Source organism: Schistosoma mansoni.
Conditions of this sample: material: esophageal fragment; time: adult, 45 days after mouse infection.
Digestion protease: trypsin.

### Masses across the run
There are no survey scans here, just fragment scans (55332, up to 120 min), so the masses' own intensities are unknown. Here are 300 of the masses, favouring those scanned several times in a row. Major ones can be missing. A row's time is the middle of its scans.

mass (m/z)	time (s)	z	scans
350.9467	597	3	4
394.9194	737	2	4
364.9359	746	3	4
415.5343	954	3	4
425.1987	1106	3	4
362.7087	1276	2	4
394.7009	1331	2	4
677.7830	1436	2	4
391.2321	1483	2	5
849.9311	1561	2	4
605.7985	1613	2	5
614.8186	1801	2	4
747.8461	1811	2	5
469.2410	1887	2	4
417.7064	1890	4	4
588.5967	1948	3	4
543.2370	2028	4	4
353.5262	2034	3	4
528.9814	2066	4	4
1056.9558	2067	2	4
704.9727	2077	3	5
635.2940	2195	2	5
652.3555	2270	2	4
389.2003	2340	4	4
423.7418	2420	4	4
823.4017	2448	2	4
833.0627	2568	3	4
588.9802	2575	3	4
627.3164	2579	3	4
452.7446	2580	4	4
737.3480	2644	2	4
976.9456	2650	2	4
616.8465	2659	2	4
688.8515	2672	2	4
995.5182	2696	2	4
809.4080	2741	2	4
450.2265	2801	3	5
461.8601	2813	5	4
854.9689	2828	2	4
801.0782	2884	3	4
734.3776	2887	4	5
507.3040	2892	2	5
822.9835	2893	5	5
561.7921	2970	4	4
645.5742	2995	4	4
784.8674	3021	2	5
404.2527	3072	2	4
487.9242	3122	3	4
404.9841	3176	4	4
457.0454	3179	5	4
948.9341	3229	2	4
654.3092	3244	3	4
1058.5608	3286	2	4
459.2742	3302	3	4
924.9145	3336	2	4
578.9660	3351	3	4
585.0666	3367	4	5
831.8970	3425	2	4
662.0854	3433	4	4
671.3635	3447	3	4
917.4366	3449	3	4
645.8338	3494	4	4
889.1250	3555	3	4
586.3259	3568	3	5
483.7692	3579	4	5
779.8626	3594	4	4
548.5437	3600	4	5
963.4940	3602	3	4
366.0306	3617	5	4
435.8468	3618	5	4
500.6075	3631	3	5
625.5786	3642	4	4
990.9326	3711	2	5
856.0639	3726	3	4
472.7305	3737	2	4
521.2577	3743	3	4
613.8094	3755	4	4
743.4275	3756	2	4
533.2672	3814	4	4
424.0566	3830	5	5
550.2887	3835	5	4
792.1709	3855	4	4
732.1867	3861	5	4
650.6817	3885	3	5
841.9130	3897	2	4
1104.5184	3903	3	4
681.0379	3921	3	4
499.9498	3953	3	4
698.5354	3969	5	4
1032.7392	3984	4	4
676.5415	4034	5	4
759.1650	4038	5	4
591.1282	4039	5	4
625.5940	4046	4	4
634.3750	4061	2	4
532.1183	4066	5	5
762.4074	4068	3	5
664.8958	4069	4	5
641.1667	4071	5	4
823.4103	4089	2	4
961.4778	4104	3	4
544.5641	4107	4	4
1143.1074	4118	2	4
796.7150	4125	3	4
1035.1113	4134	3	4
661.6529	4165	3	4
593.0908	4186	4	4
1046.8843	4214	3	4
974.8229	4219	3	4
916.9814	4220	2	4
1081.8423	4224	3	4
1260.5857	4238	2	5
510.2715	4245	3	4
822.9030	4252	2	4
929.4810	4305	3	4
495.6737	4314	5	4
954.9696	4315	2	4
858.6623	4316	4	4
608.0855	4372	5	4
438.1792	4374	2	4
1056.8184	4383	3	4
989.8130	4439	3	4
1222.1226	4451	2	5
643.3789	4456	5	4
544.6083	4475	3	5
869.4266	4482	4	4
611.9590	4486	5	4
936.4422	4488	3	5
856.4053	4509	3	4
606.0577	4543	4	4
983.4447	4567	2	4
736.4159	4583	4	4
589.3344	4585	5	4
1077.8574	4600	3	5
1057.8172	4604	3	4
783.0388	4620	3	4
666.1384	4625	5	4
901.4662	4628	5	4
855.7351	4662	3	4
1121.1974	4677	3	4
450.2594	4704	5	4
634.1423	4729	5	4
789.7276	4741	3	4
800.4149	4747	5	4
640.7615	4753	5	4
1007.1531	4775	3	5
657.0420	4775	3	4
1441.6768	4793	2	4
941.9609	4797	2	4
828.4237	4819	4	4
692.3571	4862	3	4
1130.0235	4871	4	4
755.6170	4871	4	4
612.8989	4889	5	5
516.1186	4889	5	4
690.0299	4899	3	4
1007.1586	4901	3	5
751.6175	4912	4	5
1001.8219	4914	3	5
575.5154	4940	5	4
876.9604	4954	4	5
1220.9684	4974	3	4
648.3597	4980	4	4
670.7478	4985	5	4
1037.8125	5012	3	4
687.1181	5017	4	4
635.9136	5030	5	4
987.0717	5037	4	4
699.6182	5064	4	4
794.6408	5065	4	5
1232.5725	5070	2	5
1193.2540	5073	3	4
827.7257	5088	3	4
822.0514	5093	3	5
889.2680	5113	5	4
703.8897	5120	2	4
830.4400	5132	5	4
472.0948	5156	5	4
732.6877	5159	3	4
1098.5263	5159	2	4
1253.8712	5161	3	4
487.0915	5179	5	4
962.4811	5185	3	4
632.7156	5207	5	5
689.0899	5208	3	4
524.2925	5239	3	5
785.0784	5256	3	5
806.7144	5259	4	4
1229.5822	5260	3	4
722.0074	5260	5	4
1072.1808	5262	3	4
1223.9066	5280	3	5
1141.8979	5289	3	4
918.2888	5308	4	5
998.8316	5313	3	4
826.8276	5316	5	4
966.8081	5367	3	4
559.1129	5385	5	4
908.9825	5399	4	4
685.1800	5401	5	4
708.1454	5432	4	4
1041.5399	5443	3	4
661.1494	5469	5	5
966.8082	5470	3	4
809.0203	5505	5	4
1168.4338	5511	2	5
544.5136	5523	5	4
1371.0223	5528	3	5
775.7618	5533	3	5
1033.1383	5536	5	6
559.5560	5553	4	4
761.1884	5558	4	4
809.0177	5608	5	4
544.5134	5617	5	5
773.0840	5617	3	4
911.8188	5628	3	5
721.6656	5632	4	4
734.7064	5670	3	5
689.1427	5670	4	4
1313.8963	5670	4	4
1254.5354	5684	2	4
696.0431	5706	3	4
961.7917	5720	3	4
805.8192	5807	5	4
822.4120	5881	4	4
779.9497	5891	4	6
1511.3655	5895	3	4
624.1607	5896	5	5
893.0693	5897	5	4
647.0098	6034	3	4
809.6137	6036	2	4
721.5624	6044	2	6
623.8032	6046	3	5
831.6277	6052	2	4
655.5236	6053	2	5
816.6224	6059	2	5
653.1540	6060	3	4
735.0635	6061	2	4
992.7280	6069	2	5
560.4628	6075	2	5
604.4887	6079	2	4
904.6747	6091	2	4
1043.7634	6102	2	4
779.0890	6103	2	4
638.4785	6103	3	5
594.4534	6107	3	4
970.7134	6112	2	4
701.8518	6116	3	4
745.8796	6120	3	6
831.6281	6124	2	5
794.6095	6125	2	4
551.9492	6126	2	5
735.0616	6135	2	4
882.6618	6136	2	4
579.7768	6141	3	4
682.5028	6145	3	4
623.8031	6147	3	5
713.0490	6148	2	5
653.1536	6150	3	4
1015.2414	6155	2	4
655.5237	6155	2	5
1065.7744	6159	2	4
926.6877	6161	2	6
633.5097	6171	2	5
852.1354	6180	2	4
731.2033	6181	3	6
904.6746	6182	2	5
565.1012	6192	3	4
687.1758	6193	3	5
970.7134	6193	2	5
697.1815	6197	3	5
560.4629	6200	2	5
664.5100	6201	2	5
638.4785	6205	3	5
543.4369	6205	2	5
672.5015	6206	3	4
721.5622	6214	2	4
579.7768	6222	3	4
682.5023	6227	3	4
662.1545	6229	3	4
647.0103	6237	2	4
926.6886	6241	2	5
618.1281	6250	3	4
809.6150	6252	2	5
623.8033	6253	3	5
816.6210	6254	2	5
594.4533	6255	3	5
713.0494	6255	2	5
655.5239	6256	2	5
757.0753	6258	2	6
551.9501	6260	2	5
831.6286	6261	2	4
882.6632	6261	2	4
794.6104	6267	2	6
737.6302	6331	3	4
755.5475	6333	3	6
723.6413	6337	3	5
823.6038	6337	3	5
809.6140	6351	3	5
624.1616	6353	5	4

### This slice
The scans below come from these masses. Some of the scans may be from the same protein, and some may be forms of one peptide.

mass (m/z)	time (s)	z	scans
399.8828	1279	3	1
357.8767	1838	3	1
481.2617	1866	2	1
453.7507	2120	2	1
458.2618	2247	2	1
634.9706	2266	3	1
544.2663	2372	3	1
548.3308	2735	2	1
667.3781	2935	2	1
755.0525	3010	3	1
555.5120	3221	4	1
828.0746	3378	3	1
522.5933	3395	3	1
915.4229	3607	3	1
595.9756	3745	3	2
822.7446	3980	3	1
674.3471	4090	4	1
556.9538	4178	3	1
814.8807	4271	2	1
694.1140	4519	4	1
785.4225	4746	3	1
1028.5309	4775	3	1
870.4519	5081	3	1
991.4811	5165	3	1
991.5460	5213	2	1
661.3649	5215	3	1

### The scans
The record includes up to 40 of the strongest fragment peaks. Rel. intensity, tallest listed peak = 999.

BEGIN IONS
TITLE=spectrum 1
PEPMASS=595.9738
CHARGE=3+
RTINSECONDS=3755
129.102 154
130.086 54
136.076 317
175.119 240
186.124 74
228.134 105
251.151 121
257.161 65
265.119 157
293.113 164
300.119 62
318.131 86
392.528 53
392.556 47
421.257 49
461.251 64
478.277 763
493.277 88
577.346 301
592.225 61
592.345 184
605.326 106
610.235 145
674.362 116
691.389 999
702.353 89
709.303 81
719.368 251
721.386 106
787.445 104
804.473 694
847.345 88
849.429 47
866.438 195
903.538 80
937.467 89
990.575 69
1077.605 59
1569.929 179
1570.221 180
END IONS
Fragment assignments: 175.119 -> y1, 421.257 -> y3, 478.277 -> y4, 577.346 -> y5, 691.389 -> y6, 804.473 -> y7, 903.538 -> y8, 990.575 -> y9, 1077.605 -> y10, 293.113 -> b2, 610.235 -> b5, 709.303 -> b6, 257.161 -> y2-NH3, 461.251 -> y4-NH3, 674.362 -> y6-NH3, 787.445 -> y7-NH3, 592.225 -> b5-H2O, 265.119 -> a2, 228.134 -> internal IN, 300.119 -> internal TTD-H2O, 318.131 -> internal TTD, 136.076 -> Y immonium
Candidate peptides:
1. YETTDVSSVINVGFVR, 99%
Likely co-fragmented peptide: HLLEVEQAFNSLTER, charge 3, m/z 595.98; its peaks: 251.151 -> b2, 493.277 -> b4, 592.345 -> b5, 605.326 -> y5, 719.368 -> y6, 721.386 -> b6, 866.438 -> y7, 937.467 -> y8

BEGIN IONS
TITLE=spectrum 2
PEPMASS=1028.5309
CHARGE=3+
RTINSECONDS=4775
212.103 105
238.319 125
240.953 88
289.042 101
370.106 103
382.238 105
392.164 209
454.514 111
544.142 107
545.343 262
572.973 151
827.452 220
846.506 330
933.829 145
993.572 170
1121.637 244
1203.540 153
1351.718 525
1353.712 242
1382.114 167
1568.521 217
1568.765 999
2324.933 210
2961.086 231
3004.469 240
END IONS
Fragment assignments: 545.343 -> y5, 846.506 -> y8, 993.572 -> y9, 1121.637 -> y10, 1351.718 -> y12, 1203.540 -> b12
Candidate peptides:
1. SNSGKVDEITDGISQSLTEQFTTVASIVR selected as M+1, 60%

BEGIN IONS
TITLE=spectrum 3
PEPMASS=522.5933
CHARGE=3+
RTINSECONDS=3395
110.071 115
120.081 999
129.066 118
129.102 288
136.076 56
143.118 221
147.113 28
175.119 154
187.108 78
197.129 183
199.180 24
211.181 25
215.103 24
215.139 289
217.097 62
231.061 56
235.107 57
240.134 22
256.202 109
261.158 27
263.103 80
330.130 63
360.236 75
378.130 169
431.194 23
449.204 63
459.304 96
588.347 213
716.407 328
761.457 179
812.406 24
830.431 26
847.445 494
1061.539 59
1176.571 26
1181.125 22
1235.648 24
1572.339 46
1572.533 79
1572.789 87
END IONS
Fragment assignments: 175.119 -> y1, 360.236 -> y3, 459.304 -> y4, 588.347 -> y5, 716.407 -> y6, 847.445 -> y7, 1061.539 -> y9, 1176.571 -> y10, 215.139 -> a2, 187.108 -> internal DV-CO, 215.103 -> internal DV, 231.061 -> internal DD, 235.107 -> internal FD-CO, 261.158 -> internal IF, 263.103 -> internal FD, 330.130 -> internal DDV, 378.130 -> internal FDD, 120.081 -> F immonium
Candidate peptides:
1. EIFDDVMQEVGKR, 99%

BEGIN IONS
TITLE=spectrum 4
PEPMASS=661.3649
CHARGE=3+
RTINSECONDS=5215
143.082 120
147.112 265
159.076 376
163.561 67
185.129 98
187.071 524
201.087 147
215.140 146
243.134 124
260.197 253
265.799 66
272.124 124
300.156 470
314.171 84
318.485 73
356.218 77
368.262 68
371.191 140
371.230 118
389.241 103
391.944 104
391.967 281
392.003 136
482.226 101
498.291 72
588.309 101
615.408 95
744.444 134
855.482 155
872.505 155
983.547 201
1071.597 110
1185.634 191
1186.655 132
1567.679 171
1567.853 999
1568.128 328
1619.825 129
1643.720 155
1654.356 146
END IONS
Fragment assignments: 147.112 -> y1, 260.197 -> y2, 389.241 -> y3, 615.408 -> y5, 744.444 -> y6, 872.505 -> y7, 1071.597 -> y9, 1185.634 -> y10, 187.071 -> b2, 300.156 -> b3, 371.191 -> b4, 371.230 -> y3-H2O, 855.482 -> y7-NH3, 983.547 -> y8-NH3, 159.076 -> a2, 143.082 -> internal AA, 185.129 -> internal AL, 201.087 -> internal AE, 215.140 -> internal EL-CO, 243.134 -> internal EL, 272.124 -> internal AAE, 314.171 -> internal AEL, 356.218 -> internal ELL
Candidate peptides:
1. DALAAELLNAQQELLELK, 99%

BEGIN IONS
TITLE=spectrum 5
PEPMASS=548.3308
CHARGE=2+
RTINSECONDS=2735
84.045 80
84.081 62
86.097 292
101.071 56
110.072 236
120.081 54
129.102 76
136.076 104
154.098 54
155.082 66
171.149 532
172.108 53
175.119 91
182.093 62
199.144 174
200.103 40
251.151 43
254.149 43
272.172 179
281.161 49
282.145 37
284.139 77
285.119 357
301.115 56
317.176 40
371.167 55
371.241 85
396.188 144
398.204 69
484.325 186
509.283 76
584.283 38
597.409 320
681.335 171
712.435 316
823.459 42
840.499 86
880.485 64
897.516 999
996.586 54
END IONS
Fragment assignments: 175.119 -> y1, 272.172 -> y2, 371.241 -> y3, 484.325 -> y4, 597.409 -> y5, 712.435 -> y6, 840.499 -> y7, 897.516 -> y8, 996.586 -> y9, 199.144 -> b2, 880.485 -> y8-NH3, 171.149 -> a2, 301.115 -> internal GQD, 84.045 -> Q-NH3 immonium, 86.097 -> L/I immonium, 101.071 -> Q immonium
Candidate peptides:
1. VVGQDILVPR, 99%

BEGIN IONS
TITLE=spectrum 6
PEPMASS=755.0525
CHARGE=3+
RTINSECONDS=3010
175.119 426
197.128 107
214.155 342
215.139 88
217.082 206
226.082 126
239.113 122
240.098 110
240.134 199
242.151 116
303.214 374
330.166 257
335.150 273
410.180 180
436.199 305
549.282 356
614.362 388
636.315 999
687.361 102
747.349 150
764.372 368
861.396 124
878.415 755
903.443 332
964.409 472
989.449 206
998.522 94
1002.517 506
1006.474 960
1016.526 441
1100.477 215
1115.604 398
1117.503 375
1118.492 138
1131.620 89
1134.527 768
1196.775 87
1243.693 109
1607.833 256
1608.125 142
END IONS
Fragment assignments: 175.119 -> y1, 335.150 -> y2, 436.199 -> y3, 549.282 -> y4, 636.315 -> y5, 764.372 -> y6, 878.415 -> y7, 1006.474 -> y8, 1134.527 -> y9, 687.361 -> b6, 903.443 -> b8, 1016.526 -> b9, 747.349 -> y6-NH3, 861.396 -> y7-NH3, 989.449 -> y8-NH3, 1117.503 -> y9-NH3, 240.134 -> b2-H2O, 998.522 -> b9-H2O, 197.128 -> internal TI-H2O, 214.155 -> internal IQ-CO, 215.139 -> internal TI, 217.082 -> internal SE, 242.151 -> internal IQ, 330.166 -> internal ISE
Candidate peptides:
1. EKNTTISELIQQNQSLTC[Carbamidomethyl]R, 99%

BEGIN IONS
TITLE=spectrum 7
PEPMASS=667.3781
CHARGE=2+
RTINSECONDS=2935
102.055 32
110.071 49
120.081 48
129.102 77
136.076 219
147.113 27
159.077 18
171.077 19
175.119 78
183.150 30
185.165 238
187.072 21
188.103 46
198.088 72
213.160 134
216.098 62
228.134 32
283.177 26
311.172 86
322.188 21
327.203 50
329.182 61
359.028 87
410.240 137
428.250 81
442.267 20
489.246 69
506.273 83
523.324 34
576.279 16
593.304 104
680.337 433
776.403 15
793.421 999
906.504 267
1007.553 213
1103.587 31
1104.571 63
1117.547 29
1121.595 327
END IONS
Fragment assignments: 175.119 -> y1, 506.273 -> y4, 593.304 -> y5, 680.337 -> y6, 793.421 -> y7, 906.504 -> y8, 1007.553 -> y9, 1121.595 -> y10, 213.160 -> b2, 327.203 -> b3, 428.250 -> b4, 489.246 -> y4-NH3, 576.279 -> y5-NH3, 1103.587 -> y10-H2O, 1104.571 -> y10-NH3, 410.240 -> b4-H2O, 523.324 -> b5-H2O, 185.165 -> a2, 188.103 -> internal NT-CO, 198.088 -> internal NT-H2O, 216.098 -> internal NT, 228.134 -> internal IN, 311.172 -> internal INT-H2O, 329.182 -> internal INT, 442.267 -> internal INTI, 136.076 -> Y immonium
Candidate peptides:
1. VINTILSSPYAR, 99%

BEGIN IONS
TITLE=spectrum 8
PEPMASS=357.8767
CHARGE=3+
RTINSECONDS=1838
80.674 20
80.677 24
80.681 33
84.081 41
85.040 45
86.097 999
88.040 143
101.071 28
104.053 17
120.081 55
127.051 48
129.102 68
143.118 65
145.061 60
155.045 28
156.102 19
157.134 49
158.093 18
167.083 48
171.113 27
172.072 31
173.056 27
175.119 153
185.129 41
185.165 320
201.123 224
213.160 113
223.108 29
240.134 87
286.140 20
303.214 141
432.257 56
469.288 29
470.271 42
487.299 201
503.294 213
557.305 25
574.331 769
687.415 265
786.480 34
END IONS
Fragment assignments: 175.119 -> y1, 303.214 -> y2, 432.257 -> y3, 503.294 -> y4, 574.331 -> y5, 687.415 -> y6, 786.480 -> y7, 173.056 -> b2, 286.140 -> b3, 158.093 -> y1-NH3, 557.305 -> y5-NH3, 155.045 -> b2-H2O, 88.040 -> a1, 145.061 -> a2, 143.118 -> internal GI-CO, 157.134 -> internal LA-CO, 171.113 -> internal GI, 185.129 -> internal LA, 185.165 -> internal IV-CO, 213.160 -> internal IV, 84.081 -> K-NH3 immonium, 86.097 -> L/I immonium
Candidate peptides:
1. DGIVLAAEKR, 99%

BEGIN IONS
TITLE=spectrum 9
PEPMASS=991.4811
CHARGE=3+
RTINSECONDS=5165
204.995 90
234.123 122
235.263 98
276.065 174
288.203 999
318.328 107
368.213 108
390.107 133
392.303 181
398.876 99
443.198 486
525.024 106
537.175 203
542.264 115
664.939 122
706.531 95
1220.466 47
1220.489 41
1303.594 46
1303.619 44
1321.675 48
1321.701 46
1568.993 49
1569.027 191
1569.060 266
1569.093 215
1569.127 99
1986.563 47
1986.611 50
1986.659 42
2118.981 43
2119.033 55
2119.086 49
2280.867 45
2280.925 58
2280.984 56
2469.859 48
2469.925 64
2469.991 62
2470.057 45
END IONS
Fragment assignments: 288.203 -> y2, 276.065 -> b2, 390.107 -> b3, 537.175 -> b4, 1321.675 -> y12-NH3
Candidate peptides:
1. DC[Carbamidomethyl]NFITNLVNQWEDAAQIPSRPDIR, 60%

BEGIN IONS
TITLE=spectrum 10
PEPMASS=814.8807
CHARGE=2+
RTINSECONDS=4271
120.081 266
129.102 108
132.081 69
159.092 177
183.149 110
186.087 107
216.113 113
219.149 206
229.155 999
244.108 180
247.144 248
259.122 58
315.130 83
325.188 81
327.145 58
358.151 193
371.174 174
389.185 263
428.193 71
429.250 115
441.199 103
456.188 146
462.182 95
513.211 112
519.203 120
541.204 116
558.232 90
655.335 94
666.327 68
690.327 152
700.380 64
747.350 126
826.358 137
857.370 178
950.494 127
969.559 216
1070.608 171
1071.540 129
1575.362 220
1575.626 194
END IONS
Fragment assignments: 229.155 -> y2, 389.185 -> y3, 690.327 -> y6, 747.350 -> y7, 244.108 -> b2, 358.151 -> b3, 558.232 -> b5, 371.174 -> y3-H2O, 541.204 -> b5-NH3, 216.113 -> a2, 186.087 -> internal NA, 315.130 -> internal NAE, 325.188 -> internal PIN, 462.182 -> internal PGFC[Carbamidomethyl], 120.081 -> F immonium, 159.092 -> W immonium
Candidate peptides:
1. GWNAEPINGPGFC[Carbamidomethyl]PL, 99%

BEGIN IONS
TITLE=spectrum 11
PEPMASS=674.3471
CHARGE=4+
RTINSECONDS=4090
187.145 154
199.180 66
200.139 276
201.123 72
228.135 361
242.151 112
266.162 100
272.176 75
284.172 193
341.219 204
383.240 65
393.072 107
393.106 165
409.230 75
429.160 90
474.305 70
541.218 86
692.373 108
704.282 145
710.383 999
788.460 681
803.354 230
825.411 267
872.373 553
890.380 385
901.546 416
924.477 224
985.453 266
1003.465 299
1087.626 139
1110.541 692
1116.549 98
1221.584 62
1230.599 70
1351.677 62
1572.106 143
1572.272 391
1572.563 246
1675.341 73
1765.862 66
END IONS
Fragment assignments: 284.172 -> y2, 383.240 -> y3, 710.383 -> y6, 825.411 -> y7, 924.477 -> y8, 1110.541 -> y10, 1351.677 -> y12, 541.218 -> b5, 704.282 -> b6, 803.354 -> b7, 890.380 -> b8, 1003.465 -> b9, 1116.549 -> b10, 1230.599 -> b11, 266.162 -> y2-H2O, 692.373 -> y6-H2O, 1221.584 -> y11-NH3, 872.373 -> b8-H2O, 985.453 -> b9-H2O, 200.139 -> internal LN-CO, 201.123 -> internal SI, 228.135 -> internal LN, 242.151 -> internal IQ, 341.219 -> internal ILN
Candidate peptides:
1. GVSHC[Carbamidomethyl]YVSILNIIQGEVDPTEVHK, 99%

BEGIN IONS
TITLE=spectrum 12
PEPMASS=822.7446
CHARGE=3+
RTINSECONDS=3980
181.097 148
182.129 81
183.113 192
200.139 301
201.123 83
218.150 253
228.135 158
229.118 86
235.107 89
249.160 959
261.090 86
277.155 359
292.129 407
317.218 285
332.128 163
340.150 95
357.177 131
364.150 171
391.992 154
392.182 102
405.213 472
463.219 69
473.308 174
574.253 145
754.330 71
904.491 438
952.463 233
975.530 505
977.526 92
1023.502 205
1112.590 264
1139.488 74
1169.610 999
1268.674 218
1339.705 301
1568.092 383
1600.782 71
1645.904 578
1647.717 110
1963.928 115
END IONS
Fragment assignments: 218.150 -> y2, 317.218 -> y3, 473.308 -> y5, 904.491 -> y9, 975.530 -> y10, 1112.590 -> y11, 1169.610 -> y12, 1268.674 -> y13, 1339.705 -> y14, 277.155 -> b2, 405.213 -> b3, 200.139 -> y2-H2O, 201.123 -> y2-NH3, 249.160 -> a2, 228.135 -> internal QV, 229.118 -> internal VE, 235.107 -> internal YA, 261.090 -> internal ME, 292.129 -> internal YQ, 332.128 -> internal AME, 357.177 -> internal QVE, 364.150 -> internal EYA, 392.182 -> internal VEY, 463.219 -> internal VEYA
Candidate peptides:
1. LYQVEYAMEAVGHAGTC[Carbamidomethyl]LGVVAK, 99%

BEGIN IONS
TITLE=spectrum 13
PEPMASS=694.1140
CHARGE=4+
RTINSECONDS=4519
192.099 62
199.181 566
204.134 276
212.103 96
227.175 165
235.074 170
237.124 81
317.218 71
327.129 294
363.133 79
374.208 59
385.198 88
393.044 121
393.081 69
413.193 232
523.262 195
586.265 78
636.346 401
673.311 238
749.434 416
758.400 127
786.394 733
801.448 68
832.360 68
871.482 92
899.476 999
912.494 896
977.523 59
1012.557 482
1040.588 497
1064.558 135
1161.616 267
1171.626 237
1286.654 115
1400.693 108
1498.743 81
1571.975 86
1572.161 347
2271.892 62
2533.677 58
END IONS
Fragment assignments: 523.262 -> y4, 636.346 -> y5, 749.434 -> y6, 912.494 -> y7, 1040.588 -> y8, 1171.626 -> y9, 1286.654 -> y10, 1400.693 -> y11, 413.193 -> b4, 673.311 -> b6, 786.394 -> b7, 899.476 -> b8, 1012.557 -> b9, 385.198 -> a4, 758.400 -> a7, 871.482 -> a8, 199.181 -> internal IL-CO, 212.103 -> internal PN, 227.175 -> internal IL, 327.129 -> internal PND, 374.208 -> internal PYI, 586.265 -> internal PNDMK
Candidate peptides:
1. GAFHPYILIYTPNDMKYILNYAR, 99%

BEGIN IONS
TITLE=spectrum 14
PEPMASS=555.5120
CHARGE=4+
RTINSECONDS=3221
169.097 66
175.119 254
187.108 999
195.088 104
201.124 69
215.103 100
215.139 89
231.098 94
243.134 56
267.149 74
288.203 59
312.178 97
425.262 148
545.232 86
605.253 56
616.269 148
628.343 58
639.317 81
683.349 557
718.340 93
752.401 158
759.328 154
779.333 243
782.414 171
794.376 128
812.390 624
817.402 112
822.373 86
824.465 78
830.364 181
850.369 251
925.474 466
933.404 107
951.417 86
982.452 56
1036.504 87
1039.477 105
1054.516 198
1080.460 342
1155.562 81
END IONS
Fragment assignments: 175.119 -> y1, 312.178 -> y2, 425.262 -> y3, 683.349 -> y5, 812.390 -> y6, 925.474 -> y7, 1054.516 -> y8, 1155.562 -> y9, 215.103 -> b2, 759.328 -> b7, 830.364 -> b8, 794.376 -> y6-H2O, 1036.504 -> y8-H2O, 187.108 -> a2, 201.124 -> internal VT, 215.139 -> internal EL-CO, 231.098 -> internal TE, 243.134 -> internal EL
Candidate peptides:
1. DVTDRGDAYATELEEELHR, 99%

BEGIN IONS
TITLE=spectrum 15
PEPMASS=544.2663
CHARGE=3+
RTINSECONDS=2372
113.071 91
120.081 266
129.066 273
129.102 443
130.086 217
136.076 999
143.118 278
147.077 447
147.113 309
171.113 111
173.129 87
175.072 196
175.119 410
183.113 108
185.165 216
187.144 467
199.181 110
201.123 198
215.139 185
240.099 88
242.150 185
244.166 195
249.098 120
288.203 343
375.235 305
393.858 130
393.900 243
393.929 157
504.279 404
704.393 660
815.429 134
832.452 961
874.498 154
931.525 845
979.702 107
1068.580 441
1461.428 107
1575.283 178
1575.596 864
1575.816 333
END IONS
Fragment assignments: 175.119 -> y1, 288.203 -> y2, 375.235 -> y3, 504.279 -> y4, 704.393 -> y6, 832.452 -> y7, 931.525 -> y8, 1068.580 -> y9, 175.072 -> b2, 815.429 -> y7-NH3, 147.077 -> a2, 173.129 -> internal SI-CO, 183.113 -> internal SI-H2O, 201.123 -> internal SI
Candidate peptides:
1. SSMQEHVQSIESLR, 99%

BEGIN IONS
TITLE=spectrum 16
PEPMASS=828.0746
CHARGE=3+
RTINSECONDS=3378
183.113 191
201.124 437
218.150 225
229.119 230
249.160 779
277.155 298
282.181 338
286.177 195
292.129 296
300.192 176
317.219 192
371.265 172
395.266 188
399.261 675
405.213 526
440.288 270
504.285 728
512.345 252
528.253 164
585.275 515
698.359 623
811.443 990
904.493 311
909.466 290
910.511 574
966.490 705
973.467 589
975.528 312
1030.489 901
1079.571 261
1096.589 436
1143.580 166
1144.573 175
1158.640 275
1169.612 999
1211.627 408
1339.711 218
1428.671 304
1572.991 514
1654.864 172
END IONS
Compared with scan 12, this peptide measures about 15.99 Da heavier. The peaks in common include that scan's b2, b3, y2, y3, y9, y10, y12 and y14.
Fragment assignments: 218.150 -> y2, 317.219 -> y3, 904.493 -> y9, 975.528 -> y10, 1169.612 -> y12, 1339.711 -> y14, 277.155 -> b2, 405.213 -> b3, 504.285 -> b4, 201.124 -> y2-NH3, 300.192 -> y3-NH3, 399.261 -> y4-NH3, 249.160 -> a2, 292.129 -> internal YQ
Candidate peptides:
1. LYQVEYAM[Oxidation]EAVGHAGTC[Carbamidomethyl]LGVVAK, 90%
Likely co-fragmented peptide: DIGC[Carbamidomethyl]DWVILGHSER, charge 2, m/z 828.89; its peaks: 229.119 -> b2, 528.253 -> y4, 585.275 -> y5, 698.359 -> y6, 811.443 -> y7, 910.511 -> y8, 1096.589 -> y9, 1428.671 -> y12

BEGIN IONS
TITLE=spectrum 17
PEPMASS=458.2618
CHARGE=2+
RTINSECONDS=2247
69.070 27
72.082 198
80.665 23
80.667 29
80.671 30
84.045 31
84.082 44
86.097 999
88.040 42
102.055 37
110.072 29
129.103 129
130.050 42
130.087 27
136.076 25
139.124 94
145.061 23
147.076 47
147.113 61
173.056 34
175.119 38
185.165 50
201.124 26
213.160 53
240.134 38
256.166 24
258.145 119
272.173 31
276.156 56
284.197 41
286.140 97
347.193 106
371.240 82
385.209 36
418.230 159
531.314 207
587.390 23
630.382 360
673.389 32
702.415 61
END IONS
Against scan 8, the neutral mass is about 156.10 Da lighter. The peaks in common include scan 8's b2 and b3. Shifted by that mass: scan 8's y2 to 147.113 (y1 here), y3 to 276.156 (y2 here), y4 to 347.193 (y3 here), y5 to 418.230 (y4 here), y6 to 531.314 (y5 here).
Fragment assignments: 147.113 -> y1, 276.156 -> y2, 347.193 -> y3, 418.230 -> y4, 531.314 -> y5, 630.382 -> y6, 173.056 -> b2, 286.140 -> b3, 385.209 -> b4, 129.103 -> y1-H2O, 130.087 -> y1-NH3, 88.040 -> a1, 145.061 -> a2, 258.145 -> a3, 185.165 -> internal IV-CO, 213.160 -> internal IV, 256.166 -> internal LAA, 284.197 -> internal VLA, 72.082 -> V immonium, 84.045 -> E-H2O immonium, 84.082 -> K-NH3 immonium, 86.097 -> L/I immonium, 102.055 -> E immonium
Candidate peptides:
1. DGIVLAAEK, 99%

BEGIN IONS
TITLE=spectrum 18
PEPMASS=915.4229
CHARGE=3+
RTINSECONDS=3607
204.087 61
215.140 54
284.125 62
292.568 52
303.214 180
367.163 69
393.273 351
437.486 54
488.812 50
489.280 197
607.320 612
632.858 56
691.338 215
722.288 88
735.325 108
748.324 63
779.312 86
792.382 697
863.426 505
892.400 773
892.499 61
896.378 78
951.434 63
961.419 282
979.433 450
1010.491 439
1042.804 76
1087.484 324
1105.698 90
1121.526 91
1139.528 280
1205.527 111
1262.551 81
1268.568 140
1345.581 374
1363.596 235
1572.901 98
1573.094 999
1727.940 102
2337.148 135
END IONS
Fragment assignments: 303.214 -> y2, 489.280 -> y4, 691.338 -> y6, 792.382 -> y7, 863.426 -> y8, 1010.491 -> y9, 1139.528 -> y10, 1268.568 -> y11, 722.288 -> b6, 779.312 -> b7, 892.400 -> b8, 979.433 -> b9, 1205.527 -> b11, 1262.551 -> b12, 1363.596 -> b13, 1121.526 -> y10-H2O, 961.419 -> b9-H2O, 1345.581 -> b13-H2O, 951.434 -> a9, 215.140 -> internal TL, 284.125 -> internal PEG
Candidate peptides:
1. [Gln->pyro-Glu]-QLC[Carbamidomethyl]AEHGISPEGTLEEFATSDADRK, 99%

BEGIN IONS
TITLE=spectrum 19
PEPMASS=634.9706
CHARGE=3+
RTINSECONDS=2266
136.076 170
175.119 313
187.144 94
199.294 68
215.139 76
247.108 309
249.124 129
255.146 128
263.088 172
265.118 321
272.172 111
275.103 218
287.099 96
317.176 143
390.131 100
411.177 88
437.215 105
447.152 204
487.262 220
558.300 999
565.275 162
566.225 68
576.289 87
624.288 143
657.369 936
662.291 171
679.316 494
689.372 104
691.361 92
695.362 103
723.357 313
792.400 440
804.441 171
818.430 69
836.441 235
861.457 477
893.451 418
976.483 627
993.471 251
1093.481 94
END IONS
Fragment assignments: none
Candidate peptides: unidentified

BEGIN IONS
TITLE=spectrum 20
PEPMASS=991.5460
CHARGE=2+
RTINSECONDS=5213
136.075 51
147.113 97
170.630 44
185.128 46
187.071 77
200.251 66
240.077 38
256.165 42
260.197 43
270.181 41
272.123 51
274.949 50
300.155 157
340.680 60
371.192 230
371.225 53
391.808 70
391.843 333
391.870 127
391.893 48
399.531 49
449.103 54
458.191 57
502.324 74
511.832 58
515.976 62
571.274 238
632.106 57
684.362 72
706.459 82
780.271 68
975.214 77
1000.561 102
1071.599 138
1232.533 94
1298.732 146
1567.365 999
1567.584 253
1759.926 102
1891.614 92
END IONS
Same neutral mass as scan 4, at another charge and at about the same time. Recurring here: that scan's b2, b3, b4, y1, y2 and y9.
Fragment assignments: 147.113 -> y1, 260.197 -> y2, 502.324 -> y4, 1000.561 -> y8, 1071.599 -> y9, 1298.732 -> y11, 187.071 -> b2, 300.155 -> b3, 371.192 -> b4, 571.274 -> b6, 684.362 -> b7, 371.225 -> y3-H2O, 256.165 -> internal ALA, 272.123 -> internal AAE
Candidate peptides:
1. DALAAELLNAQQELLELK, 99%

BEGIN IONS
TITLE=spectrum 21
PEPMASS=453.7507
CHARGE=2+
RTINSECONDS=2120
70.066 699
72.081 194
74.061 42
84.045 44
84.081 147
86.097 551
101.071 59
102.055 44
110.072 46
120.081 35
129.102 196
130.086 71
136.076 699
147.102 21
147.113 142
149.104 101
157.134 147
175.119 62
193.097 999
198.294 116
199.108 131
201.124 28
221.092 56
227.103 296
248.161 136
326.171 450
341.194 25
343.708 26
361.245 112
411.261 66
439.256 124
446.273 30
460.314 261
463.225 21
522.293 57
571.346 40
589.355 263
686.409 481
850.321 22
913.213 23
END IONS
Fragment assignments: 147.113 -> y1, 248.161 -> y2, 361.245 -> y3, 460.314 -> y4, 589.355 -> y5, 686.409 -> y6, 343.708 -> y6(2+), 221.092 -> b2, 129.102 -> y1-H2O, 130.086 -> y1-NH3, 571.346 -> y5-H2O, 193.097 -> a2, 199.108 -> internal PE-CO, 227.103 -> internal PE, 326.171 -> internal PEV, 439.256 -> internal PEVL, 70.066 -> P immonium, 72.081 -> V immonium, 74.061 -> T immonium, 84.045 -> E-H2O immonium, 84.081 -> K-NH3 immonium, 86.097 -> L/I immonium, 102.055 -> E immonium, 136.076 -> Y immonium
Candidate peptides:
1. GYPEVLTK, 99%

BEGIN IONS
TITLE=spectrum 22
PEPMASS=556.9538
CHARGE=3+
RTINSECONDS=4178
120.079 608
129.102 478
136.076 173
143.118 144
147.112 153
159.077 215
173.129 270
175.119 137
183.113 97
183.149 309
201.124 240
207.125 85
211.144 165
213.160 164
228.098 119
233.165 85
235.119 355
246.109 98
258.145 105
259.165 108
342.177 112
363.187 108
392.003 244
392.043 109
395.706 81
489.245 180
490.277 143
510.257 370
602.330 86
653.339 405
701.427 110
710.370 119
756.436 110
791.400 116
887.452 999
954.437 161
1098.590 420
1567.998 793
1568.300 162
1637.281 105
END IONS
Fragment assignments: 147.112 -> y1, 363.187 -> y3, 510.257 -> y4, 710.370 -> y6, 954.437 -> y8, 489.245 -> b4, 602.330 -> b5, 129.102 -> y1-H2O, 258.145 -> y2-H2O, 233.165 -> a2, 342.177 -> internal INN, 120.079 -> F immonium
Candidate peptides:
1. FINNLLDETVFSEK, 99%

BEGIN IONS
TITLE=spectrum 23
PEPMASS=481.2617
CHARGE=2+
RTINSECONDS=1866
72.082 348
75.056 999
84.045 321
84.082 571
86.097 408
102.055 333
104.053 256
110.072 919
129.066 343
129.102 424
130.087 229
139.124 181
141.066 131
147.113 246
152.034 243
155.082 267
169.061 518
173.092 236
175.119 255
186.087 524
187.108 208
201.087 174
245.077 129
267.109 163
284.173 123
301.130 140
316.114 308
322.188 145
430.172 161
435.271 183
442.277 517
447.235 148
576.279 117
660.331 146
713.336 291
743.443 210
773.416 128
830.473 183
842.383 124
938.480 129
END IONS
Fragment assignments: 175.119 -> y1, 442.277 -> y4, 743.443 -> y7, 830.473 -> y8, 72.082 -> V immonium, 86.097 -> L/I immonium, 104.053 -> M immonium
Candidate peptides:
1. MSSTIPVAR, 99%

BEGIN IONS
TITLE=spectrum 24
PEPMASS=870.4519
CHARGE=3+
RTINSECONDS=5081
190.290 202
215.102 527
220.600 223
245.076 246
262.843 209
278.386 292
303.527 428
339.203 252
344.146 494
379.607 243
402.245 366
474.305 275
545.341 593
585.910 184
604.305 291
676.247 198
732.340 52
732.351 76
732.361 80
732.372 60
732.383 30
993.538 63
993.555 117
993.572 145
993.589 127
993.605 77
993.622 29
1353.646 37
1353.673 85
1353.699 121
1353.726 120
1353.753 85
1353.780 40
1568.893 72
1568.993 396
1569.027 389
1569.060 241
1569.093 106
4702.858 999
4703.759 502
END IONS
Fragment assignments: 474.305 -> y4, 545.341 -> y5, 993.572 -> y9, 215.102 -> b2, 344.146 -> b3
Candidate peptides:
1. VDEITDGISQSLTEQFTTVASIVR, 60%

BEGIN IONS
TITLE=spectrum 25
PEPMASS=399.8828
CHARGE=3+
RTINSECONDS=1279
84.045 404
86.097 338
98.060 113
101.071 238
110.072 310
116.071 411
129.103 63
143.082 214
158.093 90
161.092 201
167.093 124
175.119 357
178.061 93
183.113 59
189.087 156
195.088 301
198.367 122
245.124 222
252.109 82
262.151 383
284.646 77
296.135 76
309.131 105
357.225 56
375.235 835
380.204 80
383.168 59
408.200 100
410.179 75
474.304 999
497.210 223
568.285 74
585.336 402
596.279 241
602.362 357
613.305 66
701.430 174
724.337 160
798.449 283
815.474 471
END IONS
Fragment assignments: 175.119 -> y1, 262.151 -> y2, 375.235 -> y3, 474.304 -> y4, 602.362 -> y5, 701.430 -> y6, 815.474 -> y7, 189.087 -> b2, 383.168 -> b4, 497.210 -> b5, 596.279 -> b6, 724.337 -> b7, 158.093 -> y1-NH3, 245.124 -> y2-NH3, 357.225 -> y3-H2O, 585.336 -> y5-NH3, 798.449 -> y7-NH3, 161.092 -> a2, 568.285 -> a6, 167.093 -> internal GH-CO, 195.088 -> internal GH, 252.109 -> internal HN, 296.135 -> internal TGH, 309.131 -> internal GHN, 408.200 -> internal GHNV, 410.179 -> internal TGHN, 84.045 -> Q-NH3 immonium, 86.097 -> L/I immonium, 101.071 -> Q immonium, 110.072 -> H immonium
Candidate peptides:
1. STGHNVQVISR, 99%

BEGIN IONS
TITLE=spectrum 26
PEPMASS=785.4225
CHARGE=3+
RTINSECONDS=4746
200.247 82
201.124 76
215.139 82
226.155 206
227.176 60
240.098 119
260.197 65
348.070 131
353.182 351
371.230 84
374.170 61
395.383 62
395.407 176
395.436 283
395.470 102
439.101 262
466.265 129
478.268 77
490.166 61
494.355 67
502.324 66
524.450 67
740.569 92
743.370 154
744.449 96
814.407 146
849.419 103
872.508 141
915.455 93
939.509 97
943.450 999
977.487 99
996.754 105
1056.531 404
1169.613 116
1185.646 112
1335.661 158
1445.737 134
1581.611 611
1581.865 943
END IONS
Compared with scan 20, the neutral mass is about 372.17 Da heavier. Shared peaks include scan 20's y2 and y4. Shifted by that mass: that scan's b4 to 743.370 (b7 here), b6 to 943.450 (b9 here), b7 to 1056.531 (b10 here).
Fragment assignments: 260.197 -> y2, 502.324 -> y4, 744.449 -> y6, 872.508 -> y7, 1185.646 -> y10, 743.370 -> b7, 814.407 -> b8, 943.450 -> b9, 1056.531 -> b10, 1169.613 -> b11, 371.230 -> y3-H2O, 915.455 -> a9
Candidate peptides:
1. SERDALAAELLNAQQELLELK, 90%

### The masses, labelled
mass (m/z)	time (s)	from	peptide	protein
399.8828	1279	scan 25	STGHNVQVISR	Sugar nucleotide epimerase related (A0A3Q0KDE7)
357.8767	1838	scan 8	DGIVLAAEKR	Proteasome subunit alpha type (G4M183)
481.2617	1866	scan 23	MSSTIPVAR	Family S33 non-peptidase homologue (S33 family) (A0A3Q0KUE1)
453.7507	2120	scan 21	GYPEVLTK	Beta-hexosaminidase (G4VHP9)
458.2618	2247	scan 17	DGIVLAAEK	Proteasome subunit alpha type (G4M183)
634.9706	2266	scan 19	unknown	-
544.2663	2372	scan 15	SSMQEHVQSIESLR	Putative rab6-interacting protein 2 (ERC protein 1) (A0A3Q0KGI4)
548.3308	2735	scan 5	VVGQDILVPR	Actin-like protein 6, acl6 (G4LXV8)
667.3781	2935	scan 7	VINTILSSPYAR	Tubulin gamma chain (A0A3Q0KEB3)
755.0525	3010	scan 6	EKNTTISELIQQNQSLTC[Carbamidomethyl]R	Putative rab6-interacting protein 2 (ERC protein 1) (A0A3Q0KGI4)
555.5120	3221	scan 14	DVTDRGDAYATELEEELHR	Circulating cathodic antigen (O02197)
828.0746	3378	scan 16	LYQVEYAM[Oxidation]EAVGHAGTC[Carbamidomethyl]LGVVAK	Proteasome subunit alpha type (G4M183)
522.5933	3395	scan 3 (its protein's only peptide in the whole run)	EIFDDVMQEVGKR	Huntingtin interacting protein-related (G4VH57) (rests on one peptide)
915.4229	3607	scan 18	[Gln->pyro-Glu]-QLC[Carbamidomethyl]AEHGISPEGTLEEFATSDADRK	Tubulin gamma chain (A0A3Q0KEB3)
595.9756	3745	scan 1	YETTDVSSVINVGFVR	Putative marvel-containing potential lipid raft-associated protein (G4VKT0)
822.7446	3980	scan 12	LYQVEYAMEAVGHAGTC[Carbamidomethyl]LGVVAK	Proteasome subunit alpha type (G4M183)
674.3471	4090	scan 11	GVSHC[Carbamidomethyl]YVSILNIIQGEVDPTEVHK	Tubulin gamma chain (A0A3Q0KEB3)
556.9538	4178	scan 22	FINNLLDETVFSEK	Proteasome subunit alpha type (G4M183)
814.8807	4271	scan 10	GWNAEPINGPGFC[Carbamidomethyl]PL	Beta-hexosaminidase (G4VHP9)
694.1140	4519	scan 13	GAFHPYILIYTPNDMKYILNYAR	Beta-hexosaminidase (G4VHP9)
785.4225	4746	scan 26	SERDALAAELLNAQQELLELK	Putative rab6-interacting protein 2 (ERC protein 1) (A0A3Q0KGI4)
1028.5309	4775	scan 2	SNSGKVDEITDGISQSLTEQFTTVASIVR selected as M+1 (uncertain)	Circulating cathodic antigen (O02197), if the peptide is right
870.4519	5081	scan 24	VDEITDGISQSLTEQFTTVASIVR (uncertain)	Circulating cathodic antigen (O02197), if the peptide is right
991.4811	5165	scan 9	DC[Carbamidomethyl]NFITNLVNQWEDAAQIPSRPDIR (uncertain)	Sugar nucleotide epimerase related (A0A3Q0KDE7), if the peptide is right
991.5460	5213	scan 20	DALAAELLNAQQELLELK	Putative rab6-interacting protein 2 (ERC protein 1) (A0A3Q0KGI4)
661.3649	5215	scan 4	DALAAELLNAQQELLELK	Putative rab6-interacting protein 2 (ERC protein 1) (A0A3Q0KGI4)

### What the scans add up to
- Scans 4, 6, 15, 20 and 26: 4 peptides of Putative rab6-interacting protein 2 (ERC protein 1) (A0A3Q0KGI4). These scans cover residues 93-111, 138-151 and 455-475 of its 517 residues.
- Scans 7, 11 and 18: 3 peptides of Tubulin gamma chain (A0A3Q0KEB3). These scans cover residues 6-30, 55-66 and 294-317 of its 453 residues.
- Scans 8, 12, 16, 17 and 22: 4 peptides of Proteasome subunit alpha type (G4M183). These scans cover residues 18-64 of its 247 residues.
- Scans 10, 13 and 21: 3 peptides of Beta-hexosaminidase (G4VHP9). These scans cover residues 223-245, 267-274 and 510-524 of its 524 residues.